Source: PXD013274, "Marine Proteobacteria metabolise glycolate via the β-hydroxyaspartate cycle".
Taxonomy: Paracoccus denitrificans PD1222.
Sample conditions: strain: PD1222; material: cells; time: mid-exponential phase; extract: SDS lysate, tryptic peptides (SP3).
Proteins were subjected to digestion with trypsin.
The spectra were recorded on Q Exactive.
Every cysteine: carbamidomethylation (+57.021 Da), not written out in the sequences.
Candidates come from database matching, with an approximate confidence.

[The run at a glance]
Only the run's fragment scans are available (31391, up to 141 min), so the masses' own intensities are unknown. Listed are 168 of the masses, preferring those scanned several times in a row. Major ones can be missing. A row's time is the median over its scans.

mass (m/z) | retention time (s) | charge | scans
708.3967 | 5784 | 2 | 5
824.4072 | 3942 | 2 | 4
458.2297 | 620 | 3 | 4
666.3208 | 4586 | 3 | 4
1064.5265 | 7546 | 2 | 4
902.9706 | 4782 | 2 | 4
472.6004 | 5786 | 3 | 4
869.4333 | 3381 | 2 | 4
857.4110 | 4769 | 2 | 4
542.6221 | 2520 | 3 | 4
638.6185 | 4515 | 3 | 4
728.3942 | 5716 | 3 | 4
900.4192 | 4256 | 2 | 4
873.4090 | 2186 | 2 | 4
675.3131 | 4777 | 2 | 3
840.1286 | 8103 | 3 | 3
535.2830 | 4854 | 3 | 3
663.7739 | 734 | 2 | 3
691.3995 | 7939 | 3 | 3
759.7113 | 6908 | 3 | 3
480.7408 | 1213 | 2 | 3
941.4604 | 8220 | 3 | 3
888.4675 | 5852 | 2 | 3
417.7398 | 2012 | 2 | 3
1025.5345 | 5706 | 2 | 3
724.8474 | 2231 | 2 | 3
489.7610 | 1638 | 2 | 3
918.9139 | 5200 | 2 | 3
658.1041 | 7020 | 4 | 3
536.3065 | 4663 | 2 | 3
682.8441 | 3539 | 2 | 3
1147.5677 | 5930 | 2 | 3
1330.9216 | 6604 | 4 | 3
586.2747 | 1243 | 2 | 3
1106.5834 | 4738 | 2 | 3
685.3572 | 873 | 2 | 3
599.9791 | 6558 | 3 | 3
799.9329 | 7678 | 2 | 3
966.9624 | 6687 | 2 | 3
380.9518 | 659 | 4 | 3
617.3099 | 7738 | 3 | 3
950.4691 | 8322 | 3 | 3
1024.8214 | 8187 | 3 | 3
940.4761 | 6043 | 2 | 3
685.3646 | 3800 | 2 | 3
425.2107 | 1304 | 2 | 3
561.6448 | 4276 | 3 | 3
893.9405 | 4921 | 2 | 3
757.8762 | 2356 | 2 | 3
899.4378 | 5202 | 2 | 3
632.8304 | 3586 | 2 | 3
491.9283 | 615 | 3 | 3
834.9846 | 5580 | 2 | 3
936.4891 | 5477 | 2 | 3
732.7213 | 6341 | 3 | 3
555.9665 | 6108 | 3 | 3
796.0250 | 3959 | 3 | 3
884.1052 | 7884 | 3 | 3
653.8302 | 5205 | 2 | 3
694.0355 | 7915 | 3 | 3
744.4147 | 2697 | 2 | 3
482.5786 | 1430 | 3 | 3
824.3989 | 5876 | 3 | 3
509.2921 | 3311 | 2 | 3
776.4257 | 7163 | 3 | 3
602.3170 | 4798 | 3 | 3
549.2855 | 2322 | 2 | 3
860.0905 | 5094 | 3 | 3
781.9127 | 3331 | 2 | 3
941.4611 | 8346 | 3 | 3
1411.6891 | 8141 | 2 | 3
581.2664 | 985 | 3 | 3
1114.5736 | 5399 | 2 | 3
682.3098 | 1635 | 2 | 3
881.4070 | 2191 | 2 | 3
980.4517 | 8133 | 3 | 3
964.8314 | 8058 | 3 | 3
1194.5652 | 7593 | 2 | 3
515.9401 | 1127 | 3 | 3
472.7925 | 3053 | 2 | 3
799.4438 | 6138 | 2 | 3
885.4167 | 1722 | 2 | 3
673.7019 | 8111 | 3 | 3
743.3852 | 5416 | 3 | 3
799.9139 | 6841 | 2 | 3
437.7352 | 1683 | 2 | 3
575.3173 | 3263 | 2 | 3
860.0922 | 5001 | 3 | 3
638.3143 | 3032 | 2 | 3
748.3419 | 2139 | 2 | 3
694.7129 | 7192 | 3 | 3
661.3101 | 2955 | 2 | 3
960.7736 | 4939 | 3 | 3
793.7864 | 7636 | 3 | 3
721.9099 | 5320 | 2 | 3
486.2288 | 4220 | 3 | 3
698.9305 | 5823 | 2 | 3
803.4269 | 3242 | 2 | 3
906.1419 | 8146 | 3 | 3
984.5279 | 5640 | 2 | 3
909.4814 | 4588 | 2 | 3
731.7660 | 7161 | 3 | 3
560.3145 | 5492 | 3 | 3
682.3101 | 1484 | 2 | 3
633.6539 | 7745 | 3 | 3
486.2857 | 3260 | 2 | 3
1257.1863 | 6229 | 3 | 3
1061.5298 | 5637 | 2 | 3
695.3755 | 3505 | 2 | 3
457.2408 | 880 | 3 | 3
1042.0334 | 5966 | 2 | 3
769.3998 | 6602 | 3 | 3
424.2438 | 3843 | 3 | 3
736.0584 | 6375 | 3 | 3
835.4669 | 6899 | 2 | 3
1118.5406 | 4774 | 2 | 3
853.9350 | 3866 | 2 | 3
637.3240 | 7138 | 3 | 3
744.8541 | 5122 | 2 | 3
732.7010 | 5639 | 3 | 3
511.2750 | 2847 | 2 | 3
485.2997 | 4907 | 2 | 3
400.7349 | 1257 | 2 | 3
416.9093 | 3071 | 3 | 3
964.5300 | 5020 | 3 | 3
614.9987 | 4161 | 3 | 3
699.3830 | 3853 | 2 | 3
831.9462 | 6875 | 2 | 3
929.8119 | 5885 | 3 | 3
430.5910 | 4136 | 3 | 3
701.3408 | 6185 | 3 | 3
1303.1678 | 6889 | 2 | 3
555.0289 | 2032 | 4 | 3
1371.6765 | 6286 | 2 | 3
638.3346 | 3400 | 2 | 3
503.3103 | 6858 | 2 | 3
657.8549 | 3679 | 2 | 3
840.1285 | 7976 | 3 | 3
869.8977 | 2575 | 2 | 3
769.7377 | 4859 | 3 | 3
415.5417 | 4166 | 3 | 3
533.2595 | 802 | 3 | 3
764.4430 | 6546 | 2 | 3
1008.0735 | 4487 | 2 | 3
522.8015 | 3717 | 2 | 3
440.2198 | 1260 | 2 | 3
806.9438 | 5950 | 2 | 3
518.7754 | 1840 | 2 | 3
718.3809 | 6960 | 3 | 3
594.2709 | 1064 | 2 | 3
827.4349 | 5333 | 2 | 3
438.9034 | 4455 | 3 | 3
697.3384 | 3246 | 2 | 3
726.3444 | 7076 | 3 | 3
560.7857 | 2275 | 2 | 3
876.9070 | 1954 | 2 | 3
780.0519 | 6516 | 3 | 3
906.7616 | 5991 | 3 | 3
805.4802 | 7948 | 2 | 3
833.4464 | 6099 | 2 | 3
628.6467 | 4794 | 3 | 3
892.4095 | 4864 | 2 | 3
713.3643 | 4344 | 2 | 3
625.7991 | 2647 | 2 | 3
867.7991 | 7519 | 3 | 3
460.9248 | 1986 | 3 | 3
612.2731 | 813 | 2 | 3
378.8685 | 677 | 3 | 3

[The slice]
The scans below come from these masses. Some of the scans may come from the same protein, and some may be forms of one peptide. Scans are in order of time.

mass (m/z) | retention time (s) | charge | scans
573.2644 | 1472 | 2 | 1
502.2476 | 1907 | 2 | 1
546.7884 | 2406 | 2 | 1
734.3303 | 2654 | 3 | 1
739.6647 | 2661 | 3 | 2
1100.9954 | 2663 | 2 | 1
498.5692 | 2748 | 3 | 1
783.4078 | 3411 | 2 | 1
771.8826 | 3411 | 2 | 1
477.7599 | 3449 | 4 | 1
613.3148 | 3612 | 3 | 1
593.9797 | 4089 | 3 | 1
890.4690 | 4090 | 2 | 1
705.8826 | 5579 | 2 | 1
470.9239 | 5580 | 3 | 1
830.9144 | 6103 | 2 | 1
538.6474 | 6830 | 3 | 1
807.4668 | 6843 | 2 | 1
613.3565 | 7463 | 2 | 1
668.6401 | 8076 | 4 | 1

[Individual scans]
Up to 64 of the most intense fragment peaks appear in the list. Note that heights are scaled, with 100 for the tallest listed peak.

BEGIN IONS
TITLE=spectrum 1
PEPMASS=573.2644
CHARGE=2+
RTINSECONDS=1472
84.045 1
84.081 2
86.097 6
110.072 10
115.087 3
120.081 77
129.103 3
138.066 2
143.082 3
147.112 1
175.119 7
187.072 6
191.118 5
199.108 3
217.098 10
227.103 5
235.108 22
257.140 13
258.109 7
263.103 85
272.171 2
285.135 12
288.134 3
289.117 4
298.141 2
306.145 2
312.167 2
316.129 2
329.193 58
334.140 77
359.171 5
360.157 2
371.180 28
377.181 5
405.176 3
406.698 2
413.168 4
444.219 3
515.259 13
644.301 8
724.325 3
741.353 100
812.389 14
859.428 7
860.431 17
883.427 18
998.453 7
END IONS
Candidate peptides: {"FDAAPEADGPR": "99%"}
From: UBA/THIF-type NAD/FAD binding protein (Pden_0037, A1AY10)
Fragment assignments: {"E-H2O immonium": 84.045, "internal-AA-CO": 115.087, "F immonium": 120.081, "internal-AA": 143.082, "y1": 175.119, "internal-DA": 187.072, "internal-PE-CO": 199.108, "internal-PE": 227.103, "a2": 235.108, "internal-DAA": 258.109, "b2": 263.103, "y2": 272.171, "internal-APE": 298.141, "a3": 306.145, "y3-NH3": 312.167, "b3-H2O": 316.129, "y3": 329.193, "b3": 334.140, "y7 2+": 371.180, "a4": 377.181, "b4": 405.176, "y8 2+": 406.698, "internal-PEAD": 413.168, "y4": 444.219, "y5": 515.259, "y6": 644.301, "y7-NH3": 724.325, "y7": 741.353, "y8": 812.389, "y9": 883.427, "y10": 998.453}

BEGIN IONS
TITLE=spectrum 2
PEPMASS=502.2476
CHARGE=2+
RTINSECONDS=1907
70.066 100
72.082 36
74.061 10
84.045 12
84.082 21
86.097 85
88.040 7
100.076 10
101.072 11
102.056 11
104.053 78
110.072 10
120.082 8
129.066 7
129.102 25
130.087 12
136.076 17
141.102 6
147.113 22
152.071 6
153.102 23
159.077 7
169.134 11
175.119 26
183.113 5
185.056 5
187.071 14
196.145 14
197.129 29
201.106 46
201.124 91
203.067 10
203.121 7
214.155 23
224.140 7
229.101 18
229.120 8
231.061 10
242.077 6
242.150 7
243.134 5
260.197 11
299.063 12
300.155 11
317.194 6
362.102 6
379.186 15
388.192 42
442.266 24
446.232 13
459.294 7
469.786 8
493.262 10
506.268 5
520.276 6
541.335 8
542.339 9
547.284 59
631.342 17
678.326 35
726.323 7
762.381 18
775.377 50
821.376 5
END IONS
Candidate peptides: {"DIPMTEAAR": "99%"}
From: Fumarylacetoacetate (FAA) hydrolase (Pden_3437, A1B7L4)
Fragment assignments: {"P immonium": 70.066, "T immonium": 74.061, "E-H2O immonium": 84.045, "L/I immonium": 86.097, "a1": 88.040, "E immonium": 102.056, "M immonium": 104.053, "y1": 175.119, "internal-PM-CO": 201.106, "a2": 201.124, "internal-PM": 229.101, "b2": 229.120, "y3": 317.194, "y7-H2O 2+": 379.186, "y7 2+": 388.192, "y4": 446.232, "y5": 547.284, "y6": 678.326, "y7": 775.377}

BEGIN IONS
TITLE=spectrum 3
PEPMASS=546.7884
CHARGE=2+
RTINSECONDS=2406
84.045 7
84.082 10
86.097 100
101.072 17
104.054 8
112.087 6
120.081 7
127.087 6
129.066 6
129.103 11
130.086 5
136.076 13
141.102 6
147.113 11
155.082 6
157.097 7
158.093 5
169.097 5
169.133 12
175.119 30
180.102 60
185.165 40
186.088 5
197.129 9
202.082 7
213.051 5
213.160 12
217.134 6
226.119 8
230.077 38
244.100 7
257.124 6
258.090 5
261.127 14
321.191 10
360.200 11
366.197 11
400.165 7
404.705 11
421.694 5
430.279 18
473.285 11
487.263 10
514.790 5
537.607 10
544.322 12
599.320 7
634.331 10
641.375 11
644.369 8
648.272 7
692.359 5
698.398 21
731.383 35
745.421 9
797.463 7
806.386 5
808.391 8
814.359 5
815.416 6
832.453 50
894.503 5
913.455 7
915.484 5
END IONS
Candidate peptides: {"IM[Oxidation]STVDGVVR": "99%"}
From: Fumarylacetoacetate (FAA) hydrolase (Pden_3437, A1B7L4)
Fragment assignments: {"L/I immonium": 86.097, "M immonium": 104.054, "R-NH3 immonium": 112.087, "y1-NH3": 158.093, "y1": 175.119, "b2-CH4SO": 197.129, "b2": 261.127, "y4": 430.279, "precursor-CH4SO 2+": 514.790, "y6": 644.369, "y7": 745.421, "y8": 832.453, "y9-CH4SO": 915.484}

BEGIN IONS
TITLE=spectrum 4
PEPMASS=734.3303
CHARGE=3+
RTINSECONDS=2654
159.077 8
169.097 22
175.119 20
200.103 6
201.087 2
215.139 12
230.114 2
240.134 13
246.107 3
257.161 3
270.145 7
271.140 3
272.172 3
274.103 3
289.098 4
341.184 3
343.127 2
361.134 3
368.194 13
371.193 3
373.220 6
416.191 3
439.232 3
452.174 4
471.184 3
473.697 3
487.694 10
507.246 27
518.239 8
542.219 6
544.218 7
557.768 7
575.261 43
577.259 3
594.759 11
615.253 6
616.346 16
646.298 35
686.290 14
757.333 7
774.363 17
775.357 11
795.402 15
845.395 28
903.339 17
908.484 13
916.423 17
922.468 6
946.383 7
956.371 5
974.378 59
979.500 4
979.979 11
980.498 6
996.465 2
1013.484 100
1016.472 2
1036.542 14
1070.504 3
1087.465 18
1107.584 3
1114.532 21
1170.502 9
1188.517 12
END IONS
Candidate peptides: {"GFDHSAACGAITPAAQAGPMDR": "99%"}
From: Fumarylacetoacetate (FAA) hydrolase (Pden_3437, A1B7L4)
Fragment assignments: {"internal-SA": 159.077, "internal-PA": 169.097, "y1": 175.119, "internal-AQ": 200.103, "internal-IT": 215.139, "internal-SAA": 230.114, "internal-PAA": 240.134, "internal-TPA": 270.145, "internal-AAQ": 271.140, "internal-ACG": 289.098, "internal-TPAA": 341.184, "internal-PAAQ": 368.194, "internal-PAAQA": 439.232, "b9 2+": 452.174, "b10 2+": 487.694, "y10 2+": 507.246, "y4": 518.239, "b5": 544.218, "y11 2+": 557.768, "y5": 575.261, "b12 2+": 594.759, "b6": 615.253, "y6": 646.298, "b7": 686.290, "y7-NH3": 757.333, "y7": 774.363, "y8": 845.395, "b9": 903.339, "y9": 916.423, "a10": 946.383, "b10-H2O": 956.371, "b10": 974.378, "y10-NH3": 996.465, "y10": 1013.484, "b11": 1087.465, "y11": 1114.532, "b12-H2O": 1170.502, "b12": 1188.517}

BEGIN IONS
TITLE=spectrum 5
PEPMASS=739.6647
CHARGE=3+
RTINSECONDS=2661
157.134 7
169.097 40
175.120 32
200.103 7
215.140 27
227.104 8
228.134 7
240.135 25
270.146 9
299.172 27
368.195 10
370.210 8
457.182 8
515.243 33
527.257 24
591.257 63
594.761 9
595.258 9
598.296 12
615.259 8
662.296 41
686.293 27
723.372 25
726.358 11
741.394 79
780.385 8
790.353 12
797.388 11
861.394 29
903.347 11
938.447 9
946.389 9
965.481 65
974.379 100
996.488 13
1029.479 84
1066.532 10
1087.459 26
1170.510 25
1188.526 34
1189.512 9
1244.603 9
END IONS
Relative to scan 4, this peptide measures about 16.00 Da heavier. Shared peaks include scan 4's b6, b7, b9, b10, b11, b12, b12 2+ and y1. Shifted by that mass: scan 4's y5 to 591.257, y6 to 662.296, y7 to 790.353, y8 to 861.394, y10 to 1029.479.
Candidate peptides: {"GFDHSAACGAITPAAQAGPM[Oxidation]DR": "99%"}
From: Fumarylacetoacetate (FAA) hydrolase (Pden_3437, A1B7L4)
Fragment assignments: {"internal-PA": 169.097, "y1": 175.120, "internal-AQ": 200.103, "internal-IT": 215.140, "internal-PAA": 240.135, "internal-TPA": 270.146, "internal-PAAQ": 368.195, "b4": 457.182, "y10 2+": 515.243, "y5-CH4SO": 527.257, "y5": 591.257, "b12 2+": 594.761, "b12 2+ isotope": 595.258, "y6-CH4SO": 598.296, "b6": 615.259, "y6": 662.296, "b7": 686.293, "y7-CH4SO": 726.358, "y7": 790.353, "y8-CH4SO": 797.388, "y8": 861.394, "b9": 903.347, "a10": 946.389, "y10-CH4SO": 965.481, "b10": 974.379, "y10": 1029.479, "y11-CH4SO": 1066.532, "b11": 1087.459, "b12-H2O": 1170.510, "b12": 1188.526}

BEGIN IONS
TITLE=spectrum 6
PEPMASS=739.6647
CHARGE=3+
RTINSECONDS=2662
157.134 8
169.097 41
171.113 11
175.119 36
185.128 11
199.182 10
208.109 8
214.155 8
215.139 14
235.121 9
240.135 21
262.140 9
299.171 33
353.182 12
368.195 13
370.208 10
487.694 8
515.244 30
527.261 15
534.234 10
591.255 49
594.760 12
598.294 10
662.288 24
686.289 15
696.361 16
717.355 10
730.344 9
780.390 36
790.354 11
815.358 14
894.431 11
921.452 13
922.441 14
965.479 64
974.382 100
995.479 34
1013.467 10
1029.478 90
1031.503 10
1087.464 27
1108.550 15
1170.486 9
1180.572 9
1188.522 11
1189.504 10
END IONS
Same precursor as scan 5 and at about the same time. Shared peaks include scan 5's b12, b12 2+, y1, y5, y6, y7, y10 and y10 2+.
Candidate peptides: {"GFDHSAACGAITPAAQAGPM[Oxidation]DR": "90%"}
From: Fumarylacetoacetate (FAA) hydrolase (Pden_3437, A1B7L4)
Fragment assignments: {"internal-AI-CO": 157.134, "internal-PA": 169.097, "y1": 175.119, "internal-AI": 185.128, "internal-IT": 215.139, "internal-PAA": 240.135, "internal-PAAQ": 368.195, "b10 2+": 487.694, "y10 2+": 515.244, "y5-CH4SO": 527.261, "y4": 534.234, "y5": 591.255, "b12 2+": 594.760, "y6-CH4SO": 598.294, "y6": 662.288, "b7": 686.289, "y7": 790.354, "y10-CH4SO": 965.479, "b10": 974.382, "y10": 1029.478, "b11": 1087.464, "b12": 1188.522}

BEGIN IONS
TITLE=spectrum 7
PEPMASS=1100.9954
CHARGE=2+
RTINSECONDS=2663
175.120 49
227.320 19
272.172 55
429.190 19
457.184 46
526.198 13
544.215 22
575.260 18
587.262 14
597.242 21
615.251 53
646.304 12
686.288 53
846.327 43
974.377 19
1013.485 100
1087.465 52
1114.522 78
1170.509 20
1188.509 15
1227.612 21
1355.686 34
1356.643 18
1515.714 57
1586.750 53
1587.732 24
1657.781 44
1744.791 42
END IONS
Same neutral mass as scan 4, in a different charge state and at about the same time. Shared peaks include that scan's b10, b11, b12, y1, y5, y6, y10 and y11.
Candidate peptides: {"GFDHSAACGAITPAAQAGPMDR": "99%"}
From: Fumarylacetoacetate (FAA) hydrolase (Pden_3437, A1B7L4)
Fragment assignments: {"y1": 175.120, "a4": 429.190, "b4": 457.184, "b5-H2O": 526.198, "b5": 544.215, "y5": 575.260, "a6": 587.262, "b6-H2O": 597.242, "b6": 615.251, "y6": 646.304, "b7": 686.288, "b8": 846.327, "b10": 974.377, "y10": 1013.485, "b11": 1087.465, "y11": 1114.522, "b12-H2O": 1170.509, "b12": 1188.509, "y12": 1227.612, "y14": 1355.686, "y15": 1515.714, "y16": 1586.750, "y17": 1657.781, "y18": 1744.791}

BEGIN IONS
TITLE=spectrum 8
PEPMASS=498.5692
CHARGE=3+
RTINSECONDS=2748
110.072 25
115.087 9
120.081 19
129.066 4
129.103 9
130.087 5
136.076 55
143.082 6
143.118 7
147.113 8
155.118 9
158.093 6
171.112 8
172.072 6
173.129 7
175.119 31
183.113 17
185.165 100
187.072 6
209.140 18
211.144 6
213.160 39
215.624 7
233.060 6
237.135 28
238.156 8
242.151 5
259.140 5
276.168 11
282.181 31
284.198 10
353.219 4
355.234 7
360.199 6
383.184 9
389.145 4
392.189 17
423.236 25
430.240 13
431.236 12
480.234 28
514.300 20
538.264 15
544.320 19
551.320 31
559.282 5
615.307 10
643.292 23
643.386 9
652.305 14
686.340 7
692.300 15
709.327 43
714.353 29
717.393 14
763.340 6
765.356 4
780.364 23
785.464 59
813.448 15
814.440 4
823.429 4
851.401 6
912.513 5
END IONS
Candidate peptides: {"HVWGYAAGNDFTR": "99%"}
From: Fumarylacetoacetate (FAA) hydrolase (Pden_3437, A1B7L4)
Fragment assignments: {"H immonium": 110.072, "F immonium": 120.081, "Y immonium": 136.076, "y1-NH3": 158.093, "y1": 175.119, "a2": 209.140, "b2": 237.135, "y2-NH3": 259.140, "y2": 276.168, "y3": 423.236, "b4": 480.234, "y4": 538.264, "y5": 652.305, "y6-NH3": 692.300, "y6": 709.327, "y7-NH3": 763.340, "y7": 780.364, "y8": 851.401}

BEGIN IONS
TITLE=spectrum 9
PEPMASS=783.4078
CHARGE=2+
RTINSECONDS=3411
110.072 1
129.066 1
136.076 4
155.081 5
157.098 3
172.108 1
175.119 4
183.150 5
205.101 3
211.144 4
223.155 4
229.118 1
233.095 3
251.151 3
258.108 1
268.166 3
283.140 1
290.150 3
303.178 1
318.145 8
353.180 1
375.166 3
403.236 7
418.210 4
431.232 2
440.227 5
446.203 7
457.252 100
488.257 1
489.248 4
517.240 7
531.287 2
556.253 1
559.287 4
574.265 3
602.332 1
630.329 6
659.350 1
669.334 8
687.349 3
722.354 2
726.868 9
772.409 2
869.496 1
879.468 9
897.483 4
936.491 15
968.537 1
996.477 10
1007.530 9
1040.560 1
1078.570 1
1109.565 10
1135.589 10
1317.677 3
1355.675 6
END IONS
Candidate peptides: {"IPGYGAAGPLPDPGQR": "99%"}
From: UBA/THIF-type NAD/FAD binding protein (Pden_0037, A1AY10)
Fragment assignments: {"internal-GA": 129.066, "Y immonium": 136.076, "internal-PG": 155.081, "y1": 175.119, "a2": 183.150, "b2": 211.144, "b3": 268.166, "internal-PGQ": 283.140, "y2": 303.178, "internal-PGY": 318.145, "internal-PGYG": 375.166, "a4": 403.236, "b4": 431.232, "y4-NH3": 440.227, "internal-PGYGA": 446.203, "y4": 457.252, "b5": 488.257, "internal-PGYGAA": 517.240, "b6": 559.287, "a7": 602.332, "b7": 630.329, "a8": 659.350, "y6": 669.334, "b8": 687.349, "y15 2+": 726.868, "a10": 869.496, "y8": 879.468, "b10": 897.483, "y9": 936.491, "y10": 1007.530, "y11": 1078.570, "b12": 1109.565, "y12": 1135.589, "y14": 1355.675}

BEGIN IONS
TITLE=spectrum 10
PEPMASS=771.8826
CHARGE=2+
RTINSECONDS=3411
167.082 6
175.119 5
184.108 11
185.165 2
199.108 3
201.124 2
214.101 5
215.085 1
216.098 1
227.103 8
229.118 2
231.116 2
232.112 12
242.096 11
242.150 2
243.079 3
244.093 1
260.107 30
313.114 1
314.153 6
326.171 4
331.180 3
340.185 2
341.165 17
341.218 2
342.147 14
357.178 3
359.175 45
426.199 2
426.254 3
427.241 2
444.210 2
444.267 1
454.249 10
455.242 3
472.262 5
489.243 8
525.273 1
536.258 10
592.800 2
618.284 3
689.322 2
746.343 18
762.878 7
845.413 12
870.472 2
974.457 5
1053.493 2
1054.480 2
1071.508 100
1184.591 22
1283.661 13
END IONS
Candidate peptides: {"QMVLPEVGAEGQER": "99%"}
From: UBA/THIF-type NAD/FAD binding protein (Pden_0037, A1AY10)
Fragment assignments: {"y1": 175.119, "internal-PE-CO": 199.108, "internal-EV-CO": 201.124, "internal-PE": 227.103, "internal-EV": 229.118, "internal-MV": 231.116, "a2": 232.112, "b2-H2O": 242.096, "b2-NH3": 243.079, "b2": 260.107, "internal-PEV": 326.171, "a3": 331.180, "internal-LPE": 340.185, "b3-H2O": 341.165, "b3-NH3": 342.147, "internal-EVGA": 357.178, "b3": 359.175, "a4": 444.267, "b4-H2O": 454.249, "b4": 472.262, "y4": 489.243, "y10 2+": 536.258, "y11 2+": 592.800, "y5": 618.284, "y6": 689.322, "y7": 746.343, "precursor-H2O 2+": 762.878, "y8": 845.413, "y9": 974.457, "y10-H2O": 1053.493, "y10-NH3": 1054.480, "y10": 1071.508, "y11": 1184.591, "y12": 1283.661}

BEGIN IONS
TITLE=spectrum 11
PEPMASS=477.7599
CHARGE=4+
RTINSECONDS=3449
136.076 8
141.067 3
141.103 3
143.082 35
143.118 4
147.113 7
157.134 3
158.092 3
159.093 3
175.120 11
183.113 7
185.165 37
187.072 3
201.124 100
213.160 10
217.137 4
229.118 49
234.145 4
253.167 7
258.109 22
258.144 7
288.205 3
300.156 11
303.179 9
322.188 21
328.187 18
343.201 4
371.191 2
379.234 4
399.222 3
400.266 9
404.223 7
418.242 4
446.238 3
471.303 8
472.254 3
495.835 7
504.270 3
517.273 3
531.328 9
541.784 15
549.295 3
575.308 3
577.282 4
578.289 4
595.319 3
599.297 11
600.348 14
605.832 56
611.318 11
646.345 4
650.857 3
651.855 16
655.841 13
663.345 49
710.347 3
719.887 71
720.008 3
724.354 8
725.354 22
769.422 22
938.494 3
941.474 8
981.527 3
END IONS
Candidate peptides: {"AADLVIDLRPEDEAPRK": "99%"}
From: UBA/THIF-type NAD/FAD binding protein (Pden_0037, A1AY10)
Fragment assignments: {"b2": 143.082, "y1": 147.113, "b3": 258.109, "internal-ADL": 300.156, "internal-DLV": 328.187, "a4": 343.201, "b4": 371.191, "internal-ADLV": 399.222, "y3": 400.266, "y10 3+": 404.223, "y4": 471.303, "y9 2+": 549.295, "y5": 600.348, "y10 2+": 605.832, "y11 2+": 663.345, "y12 2+": 719.887, "y13 2+": 769.422, "y8": 941.474}

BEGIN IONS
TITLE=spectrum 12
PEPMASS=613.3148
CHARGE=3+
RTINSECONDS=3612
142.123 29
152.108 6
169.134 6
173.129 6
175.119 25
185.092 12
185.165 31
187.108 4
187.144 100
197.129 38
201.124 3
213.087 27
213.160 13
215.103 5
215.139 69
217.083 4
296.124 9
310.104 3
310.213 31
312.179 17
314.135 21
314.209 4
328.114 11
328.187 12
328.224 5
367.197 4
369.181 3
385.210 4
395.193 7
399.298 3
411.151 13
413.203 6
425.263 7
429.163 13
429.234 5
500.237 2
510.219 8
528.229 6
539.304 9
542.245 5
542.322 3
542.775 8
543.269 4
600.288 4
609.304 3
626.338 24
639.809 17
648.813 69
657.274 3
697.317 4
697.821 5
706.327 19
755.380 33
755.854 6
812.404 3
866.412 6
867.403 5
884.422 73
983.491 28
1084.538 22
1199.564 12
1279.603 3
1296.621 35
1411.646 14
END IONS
Candidate peptides: {"ITLVDPDTVEESNLHR": "99%"}
From: UBA/THIF-type NAD/FAD binding protein (Pden_0037, A1AY10)
Fragment assignments: {"internal-TV-CO": 173.129, "y1": 175.119, "internal-DP-CO": 185.092, "internal-LV-CO": 185.165, "internal-VD-CO": 187.108, "a2": 187.144, "b2-H2O": 197.129, "internal-TV": 201.124, "internal-DP": 213.087, "internal-LV": 213.160, "internal-VD": 215.103, "b2": 215.139, "internal-DT": 217.083, "internal-PDT-H2O": 296.124, "b3-H2O": 310.213, "y2": 312.179, "internal-PDT": 314.135, "internal-TLV": 314.209, "internal-DPD": 328.114, "internal-LVD": 328.187, "b3": 328.224, "internal-PDTV": 413.203, "y3": 425.263, "internal-DPDT": 429.163, "internal-TLVD": 429.234, "y4": 539.304, "internal-PDTVE": 542.245, "b5": 542.322, "y9 2+": 542.775, "y10 2+": 600.288, "y5": 626.338, "y11-H2O 2+": 639.809, "y11 2+": 648.813, "y12-H2O 2+": 697.317, "y12-H2O 2+ isotope": 697.821, "y12 2+": 706.327, "y6": 755.380, "y13 2+": 755.854, "y14 2+": 812.404, "y7-H2O": 866.412, "y7-NH3": 867.403, "y7": 884.422, "y8": 983.491, "y9": 1084.538, "y10": 1199.564, "y11-NH3": 1279.603, "y11": 1296.621, "y12": 1411.646}

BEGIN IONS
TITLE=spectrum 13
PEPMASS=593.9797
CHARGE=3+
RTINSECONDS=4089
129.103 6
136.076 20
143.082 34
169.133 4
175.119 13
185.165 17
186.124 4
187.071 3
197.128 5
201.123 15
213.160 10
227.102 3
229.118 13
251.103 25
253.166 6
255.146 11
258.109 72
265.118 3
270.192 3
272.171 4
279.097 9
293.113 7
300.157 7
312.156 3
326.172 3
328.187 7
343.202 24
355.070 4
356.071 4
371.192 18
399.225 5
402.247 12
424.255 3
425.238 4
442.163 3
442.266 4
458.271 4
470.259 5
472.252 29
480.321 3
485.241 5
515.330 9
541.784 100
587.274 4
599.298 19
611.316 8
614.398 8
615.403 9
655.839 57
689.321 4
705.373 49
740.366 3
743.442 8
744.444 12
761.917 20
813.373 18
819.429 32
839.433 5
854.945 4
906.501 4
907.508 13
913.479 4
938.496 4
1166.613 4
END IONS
Against scan 11, this peptide measures about 128.09 Da lighter. Shared peaks include that scan's b2, b3 and b4. Moved by the same mass, divided by the ion's charge: that scan's y3 to 272.171 (y2 here), y5 to 472.252 (y4 here), y8 to 813.373 (y7 here), y9 2+ to 485.241 (y8 2+ here), y10 2+ to 541.784 (y9 2+ here).
Candidate peptides: {"AADLVIDLRPEDEAPR": "99%"}
From: UBA/THIF-type NAD/FAD binding protein (Pden_0037, A1AY10)
Fragment assignments: {"b2": 143.082, "y1": 175.119, "internal-LV-CO": 185.165, "internal-AD": 187.071, "internal-DL-CO": 201.123, "internal-LV": 213.160, "internal-PE": 227.102, "internal-DL": 229.118, "y2-NH3": 255.146, "b3": 258.109, "internal-LR": 270.192, "y2": 272.171, "internal-ADL": 300.157, "internal-DLV": 328.187, "b4": 371.192, "internal-ADLV": 399.225, "a5": 442.266, "b5": 470.259, "y4": 472.252, "y8 2+": 485.241, "y9 2+": 541.784, "y5": 587.274, "y10 2+": 599.298, "y11 2+": 655.839, "y12 2+": 705.373, "y13 2+": 761.917, "y7": 813.373, "y14 2+": 819.429, "y15 2+": 854.945}
Further peaks fit a co-eluting peptide: DYYEVLGVAR (2+), giving b2 279.097, y4 402.247, b3 442.163, y5 515.330, y6 614.398, y7 743.442, y8 906.501

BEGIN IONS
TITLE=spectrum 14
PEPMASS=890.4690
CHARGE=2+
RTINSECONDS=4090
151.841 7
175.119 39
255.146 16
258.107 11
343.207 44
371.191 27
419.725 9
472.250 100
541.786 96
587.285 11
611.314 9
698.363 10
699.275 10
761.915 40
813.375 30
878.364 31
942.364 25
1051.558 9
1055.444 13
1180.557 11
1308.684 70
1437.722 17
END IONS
Same neutral mass as scan 13, in a different charge state and at about the same time. The peaks in common include scan 13's b3, b4, y1, y4, y5, y7, y9 2+ and y13 2+.
Candidate peptides: {"AADLVIDLRPEDEAPR": "99%"}
From: UBA/THIF-type NAD/FAD binding protein (Pden_0037, A1AY10)
Fragment assignments: {"y1": 175.119, "y2-NH3": 255.146, "b3": 258.107, "y3": 343.207, "b4": 371.191, "y4": 472.250, "y9 2+": 541.786, "y5": 587.285, "b7": 698.363, "y13 2+": 761.915, "y7": 813.375, "y10-NH3": 1180.557, "b12": 1308.684, "b13": 1437.722}

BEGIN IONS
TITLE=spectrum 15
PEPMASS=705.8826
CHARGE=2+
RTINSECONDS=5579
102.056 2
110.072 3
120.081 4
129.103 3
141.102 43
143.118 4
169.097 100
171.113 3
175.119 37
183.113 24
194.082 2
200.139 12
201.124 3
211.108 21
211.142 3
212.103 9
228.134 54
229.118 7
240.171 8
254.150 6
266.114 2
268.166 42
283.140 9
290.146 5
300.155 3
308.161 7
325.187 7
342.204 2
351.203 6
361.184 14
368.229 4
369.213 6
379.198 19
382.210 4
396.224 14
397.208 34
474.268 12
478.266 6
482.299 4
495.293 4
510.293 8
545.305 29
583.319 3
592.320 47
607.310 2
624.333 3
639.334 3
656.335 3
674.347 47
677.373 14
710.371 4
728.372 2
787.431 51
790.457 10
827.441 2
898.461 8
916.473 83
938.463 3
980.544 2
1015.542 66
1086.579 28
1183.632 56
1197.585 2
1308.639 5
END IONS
Candidate peptides: {"LNPAVEIEALADR": "99%"}
From: UBA/THIF-type NAD/FAD binding protein (Pden_0037, A1AY10)
Fragment assignments: {"E immonium": 102.056, "internal-PA-CO": 141.102, "internal-AV-CO": 143.118, "internal-PA": 169.097, "internal-AV": 171.113, "y1": 175.119, "a2": 200.139, "b2-NH3": 211.108, "internal-NP": 212.103, "b2": 228.134, "internal-VE": 229.118, "internal-PAV": 268.166, "internal-NPA": 283.140, "y2": 290.146, "internal-AVE": 300.155, "b3-NH3": 308.161, "b3": 325.187, "internal-VEI": 342.204, "y3": 361.184, "a4": 368.229, "b4-NH3": 379.198, "internal-NPAV": 382.210, "b4": 396.224, "internal-PAVE": 397.208, "y4": 474.268, "b5-NH3": 478.266, "b5": 495.293, "internal-PAVEI": 510.293, "y5": 545.305, "y11-H2O 2+": 583.319, "y11 2+": 592.320, "b6-NH3": 607.310, "b6": 624.333, "internal-PAVEIE": 639.334, "y6-H2O": 656.335, "y6": 674.347, "y7": 787.431, "y8-H2O": 898.461, "y8": 916.473, "y9": 1015.542, "y10": 1086.579, "y11": 1183.632}
Further peaks fit a co-eluting peptide: ISAYHGVVTGETIIGANIFR (3+), giving b2 201.124, y6 677.373, b7 728.372, y7 790.457, b8 827.441

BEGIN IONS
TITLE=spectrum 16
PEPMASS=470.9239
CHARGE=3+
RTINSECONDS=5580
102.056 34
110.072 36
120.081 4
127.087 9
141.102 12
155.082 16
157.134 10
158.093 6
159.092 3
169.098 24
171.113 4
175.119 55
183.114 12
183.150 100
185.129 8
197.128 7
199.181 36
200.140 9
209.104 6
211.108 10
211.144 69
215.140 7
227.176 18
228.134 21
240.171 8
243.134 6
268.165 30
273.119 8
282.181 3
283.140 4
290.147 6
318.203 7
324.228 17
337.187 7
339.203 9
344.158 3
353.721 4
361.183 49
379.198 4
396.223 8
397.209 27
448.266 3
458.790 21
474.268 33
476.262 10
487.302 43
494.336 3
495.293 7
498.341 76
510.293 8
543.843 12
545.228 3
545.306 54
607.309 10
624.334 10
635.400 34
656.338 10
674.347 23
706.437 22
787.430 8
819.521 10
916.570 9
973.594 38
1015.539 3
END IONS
The same neutral mass as scan 15, at another charge and at about the same time. The peaks in common include that scan's y1, y2, y3, y4, y5, y6, y7 and y9.
Candidate peptides: {"LNPAVEIEALADR": "99%"}
From: UBA/THIF-type NAD/FAD binding protein (Pden_0037, A1AY10)
Fragment assignments: {"E immonium": 102.056, "y1-NH3": 158.093, "y1": 175.119, "a2": 200.140, "b2-NH3": 211.108, "b2": 228.134, "internal-PAV": 268.165, "y2-NH3": 273.119, "internal-NPA": 283.140, "y2": 290.147, "y3-NH3": 344.158, "y3": 361.183, "b4-NH3": 379.198, "b4": 396.223, "internal-PAVE": 397.209, "y4": 474.268, "b5": 495.293, "internal-PAVEI": 510.293, "y5": 545.306, "b6-NH3": 607.309, "b6": 624.334, "y6-H2O": 656.338, "y6": 674.347, "y7": 787.430, "y9": 1015.539}
Further peaks fit a co-eluting peptide: PLLIGPLAHPLIR (3+), giving b2 211.144, b3 324.228, b5 494.336, y4 498.341, y5 635.400, y6 706.437, y7 819.521, y8 916.570, y9 973.594

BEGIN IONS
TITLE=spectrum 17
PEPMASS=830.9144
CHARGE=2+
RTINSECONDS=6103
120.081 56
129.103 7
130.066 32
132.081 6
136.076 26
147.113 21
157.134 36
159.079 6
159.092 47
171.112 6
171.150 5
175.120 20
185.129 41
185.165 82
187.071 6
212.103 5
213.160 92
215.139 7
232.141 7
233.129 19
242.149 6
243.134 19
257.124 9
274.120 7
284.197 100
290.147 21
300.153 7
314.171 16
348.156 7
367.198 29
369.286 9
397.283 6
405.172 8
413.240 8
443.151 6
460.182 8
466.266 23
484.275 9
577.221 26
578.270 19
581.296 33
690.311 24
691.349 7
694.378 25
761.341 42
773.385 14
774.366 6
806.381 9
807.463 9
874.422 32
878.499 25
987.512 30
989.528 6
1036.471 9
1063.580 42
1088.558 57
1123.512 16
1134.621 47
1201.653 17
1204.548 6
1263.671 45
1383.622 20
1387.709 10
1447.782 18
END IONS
Candidate peptides: {"WSGEITLLALGDDDR": "99%"}
From: UBA/THIF-type NAD/FAD binding protein (Pden_0037, A1AY10)
Fragment assignments: {"W immonium": 159.092, "y1": 175.120, "internal-ALG": 242.149, "b2": 274.120, "y2": 290.147, "internal-GEI": 300.153, "y3": 405.172, "b4": 460.182, "y5": 577.221, "y6": 690.311, "y7": 761.341, "y8": 874.422, "y9": 987.512, "y10": 1088.558, "y11": 1201.653, "y13": 1387.709}
Further peaks fit a co-eluting peptide: VIAIEAGQAIIDVGYK (2+), giving y1 147.113, b2 213.160, b3 284.197, y3 367.198, b4 397.283, y4 466.266, y5 581.296, y6 694.378, y7 807.463, y8 878.499, y10 1063.580, y11 1134.621, y14 1447.782

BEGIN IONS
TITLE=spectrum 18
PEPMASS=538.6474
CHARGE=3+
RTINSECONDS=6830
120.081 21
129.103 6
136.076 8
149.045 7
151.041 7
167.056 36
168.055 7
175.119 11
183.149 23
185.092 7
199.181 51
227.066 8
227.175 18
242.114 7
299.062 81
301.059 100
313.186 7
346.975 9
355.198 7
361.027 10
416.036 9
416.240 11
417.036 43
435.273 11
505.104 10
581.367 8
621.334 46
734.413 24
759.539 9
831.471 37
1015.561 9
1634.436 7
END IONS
Candidate peptides: {"LLLGTTPSPLGEFIR": "99%"}
From: UBA/THIF-type NAD/FAD binding protein (Pden_0037, A1AY10)
Fragment assignments: {"F immonium": 120.081, "y1": 175.119, "a2": 199.181, "b2": 227.175, "internal-SPLG": 355.198, "y7 2+": 416.240, "y3": 435.273, "b6-H2O": 581.367, "y5": 621.334, "y6": 734.413, "y7": 831.471, "y9": 1015.561}

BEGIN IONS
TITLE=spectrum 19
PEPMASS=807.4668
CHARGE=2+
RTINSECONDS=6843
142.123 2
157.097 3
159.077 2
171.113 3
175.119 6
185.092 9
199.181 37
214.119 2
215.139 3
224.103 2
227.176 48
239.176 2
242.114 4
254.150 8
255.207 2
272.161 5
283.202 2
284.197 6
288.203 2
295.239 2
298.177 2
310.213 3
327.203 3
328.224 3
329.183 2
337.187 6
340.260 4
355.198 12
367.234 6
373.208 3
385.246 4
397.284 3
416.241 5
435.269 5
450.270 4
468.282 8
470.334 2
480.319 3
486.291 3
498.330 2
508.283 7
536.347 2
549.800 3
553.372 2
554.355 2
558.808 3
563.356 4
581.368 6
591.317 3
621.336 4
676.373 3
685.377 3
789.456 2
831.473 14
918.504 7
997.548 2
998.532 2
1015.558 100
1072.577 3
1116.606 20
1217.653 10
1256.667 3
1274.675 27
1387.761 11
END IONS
The same neutral mass as scan 18, in a different charge state and at about the same time. Recurring here: scan 18's b2, y1, y3, y5, y7, y7 2+ and y9.
Candidate peptides: {"LLLGTTPSPLGEFIR": "99%"}
From: UBA/THIF-type NAD/FAD binding protein (Pden_0037, A1AY10)
Fragment assignments: {"internal-PS-CO": 157.097, "internal-GT": 159.077, "internal-LG": 171.113, "y1": 175.119, "internal-PS": 185.092, "a2": 199.181, "b2": 227.176, "internal-LGT-H2O": 254.150, "internal-LGT": 272.161, "internal-LLG": 284.197, "y2": 288.203, "internal-SPL": 298.177, "b3": 340.260, "internal-SPLG": 355.198, "internal-LGTT": 373.208, "internal-LLGT": 385.246, "b4": 397.284, "y7 2+": 416.241, "y3": 435.269, "a5": 470.334, "b5-H2O": 480.319, "b5": 498.330, "y9 2+": 508.283, "y10-H2O 2+": 549.800, "y10 2+": 558.808, "b6-H2O": 581.368, "y5": 621.336, "y13-H2O 2+": 685.377, "y7": 831.473, "y8": 918.504, "y9-H2O": 997.548, "y9-NH3": 998.532, "y9": 1015.558, "y10": 1116.606, "y11": 1217.653, "y12-H2O": 1256.667, "y12": 1274.675, "y13": 1387.761}

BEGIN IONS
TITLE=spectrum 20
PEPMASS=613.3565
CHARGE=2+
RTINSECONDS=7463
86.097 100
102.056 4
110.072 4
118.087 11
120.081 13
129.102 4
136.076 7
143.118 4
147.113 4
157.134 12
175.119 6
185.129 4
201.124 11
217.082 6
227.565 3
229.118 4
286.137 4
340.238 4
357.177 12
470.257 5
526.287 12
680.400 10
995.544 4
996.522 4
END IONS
Candidate peptides: {"IDGLAPLVTDIV": "98%"}
From: Fumarylacetoacetate (FAA) hydrolase (Pden_3437, A1B7L4)
Fragment assignments: {"L/I immonium": 86.097, "y1": 118.087, "internal-LA-CO": 157.134, "internal-LA": 185.129, "a2": 201.124, "internal-TD": 217.082, "b2": 229.118, "b3": 286.137, "internal-DGLA": 357.177, "b5": 470.257, "internal-PLVTD": 526.287, "b7": 680.400, "b10": 995.544}

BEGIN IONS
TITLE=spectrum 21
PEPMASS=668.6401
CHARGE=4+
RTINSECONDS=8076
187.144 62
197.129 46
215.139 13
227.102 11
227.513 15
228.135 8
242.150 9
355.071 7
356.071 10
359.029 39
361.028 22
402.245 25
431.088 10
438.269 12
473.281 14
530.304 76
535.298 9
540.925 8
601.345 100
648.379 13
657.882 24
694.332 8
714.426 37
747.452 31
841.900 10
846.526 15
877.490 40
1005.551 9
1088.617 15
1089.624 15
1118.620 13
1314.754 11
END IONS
Candidate peptides: {"IAAAHALVVGAGGLGVPVLQYLAGAGIGR": "99%"}
From: UBA/THIF-type NAD/FAD binding protein (Pden_0037, A1AY10)
Fragment assignments: {"internal-VP": 197.129, "internal-VGA": 228.135, "internal-LQ": 242.150, "y4": 402.245, "internal-PVLQ": 438.269, "y5": 473.281, "y6": 530.304, "b6": 535.298, "y7": 601.345, "b7": 648.379, "y13 2+": 657.882, "y8": 714.426, "b8": 747.452, "b9": 846.526, "y9": 877.490, "y10": 1005.551, "b13": 1088.617, "b13 isotope": 1089.624, "y11": 1118.620, "y13": 1314.754}

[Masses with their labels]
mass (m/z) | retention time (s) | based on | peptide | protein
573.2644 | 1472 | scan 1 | FDAAPEADGPR | UBA/THIF-type NAD/FAD binding protein (A1AY10)
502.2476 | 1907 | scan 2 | DIPMTEAAR | Fumarylacetoacetate (FAA) hydrolase (A1B7L4)
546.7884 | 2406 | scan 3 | IM[Oxidation]STVDGVVR | Fumarylacetoacetate (FAA) hydrolase (A1B7L4)
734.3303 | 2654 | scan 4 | GFDHSAACGAITPAAQAGPMDR | Fumarylacetoacetate (FAA) hydrolase (A1B7L4)
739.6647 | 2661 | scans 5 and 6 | GFDHSAACGAITPAAQAGPM[Oxidation]DR | Fumarylacetoacetate (FAA) hydrolase (A1B7L4)
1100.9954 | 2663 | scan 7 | GFDHSAACGAITPAAQAGPMDR | Fumarylacetoacetate (FAA) hydrolase (A1B7L4)
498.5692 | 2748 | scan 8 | HVWGYAAGNDFTR | Fumarylacetoacetate (FAA) hydrolase (A1B7L4)
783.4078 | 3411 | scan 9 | IPGYGAAGPLPDPGQR | UBA/THIF-type NAD/FAD binding protein (A1AY10)
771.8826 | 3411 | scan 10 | QMVLPEVGAEGQER | UBA/THIF-type NAD/FAD binding protein (A1AY10)
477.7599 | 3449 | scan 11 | AADLVIDLRPEDEAPRK | UBA/THIF-type NAD/FAD binding protein (A1AY10)
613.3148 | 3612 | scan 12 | ITLVDPDTVEESNLHR | UBA/THIF-type NAD/FAD binding protein (A1AY10)
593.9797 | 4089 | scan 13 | AADLVIDLRPEDEAPR | UBA/THIF-type NAD/FAD binding protein (A1AY10)
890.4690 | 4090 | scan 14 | AADLVIDLRPEDEAPR | UBA/THIF-type NAD/FAD binding protein (A1AY10)
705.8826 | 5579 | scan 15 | LNPAVEIEALADR | UBA/THIF-type NAD/FAD binding protein (A1AY10)
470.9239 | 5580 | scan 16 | LNPAVEIEALADR | UBA/THIF-type NAD/FAD binding protein (A1AY10)
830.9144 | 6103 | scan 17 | WSGEITLLALGDDDR | UBA/THIF-type NAD/FAD binding protein (A1AY10)
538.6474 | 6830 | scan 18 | LLLGTTPSPLGEFIR | UBA/THIF-type NAD/FAD binding protein (A1AY10)
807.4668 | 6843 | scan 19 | LLLGTTPSPLGEFIR | UBA/THIF-type NAD/FAD binding protein (A1AY10)
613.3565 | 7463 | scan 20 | IDGLAPLVTDIV | Fumarylacetoacetate (FAA) hydrolase (A1B7L4)
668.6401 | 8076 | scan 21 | IAAAHALVVGAGGLGVPVLQYLAGAGIGR | UBA/THIF-type NAD/FAD binding protein (A1AY10)

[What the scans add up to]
- Scans 1, 9, 10, 11, 12, 13, 14, 15, 16, 17, 18, 19 and 21: 10 peptides of UBA/THIF-type NAD/FAD binding protein (Pden_0037, A1AY10). These scans cover residues 7-65, 89-101, 201-215, 226-236, 245-261, 269-284 and 306-320 of its 320 residues.
- Scans 2, 3, 4, 5, 6, 7, 8 and 20: 5 peptides of Fumarylacetoacetate (FAA) hydrolase (Pden_3437, A1B7L4). These scans cover residues 92-113, 132-153, 156-165 and 217-228 of its 228 residues.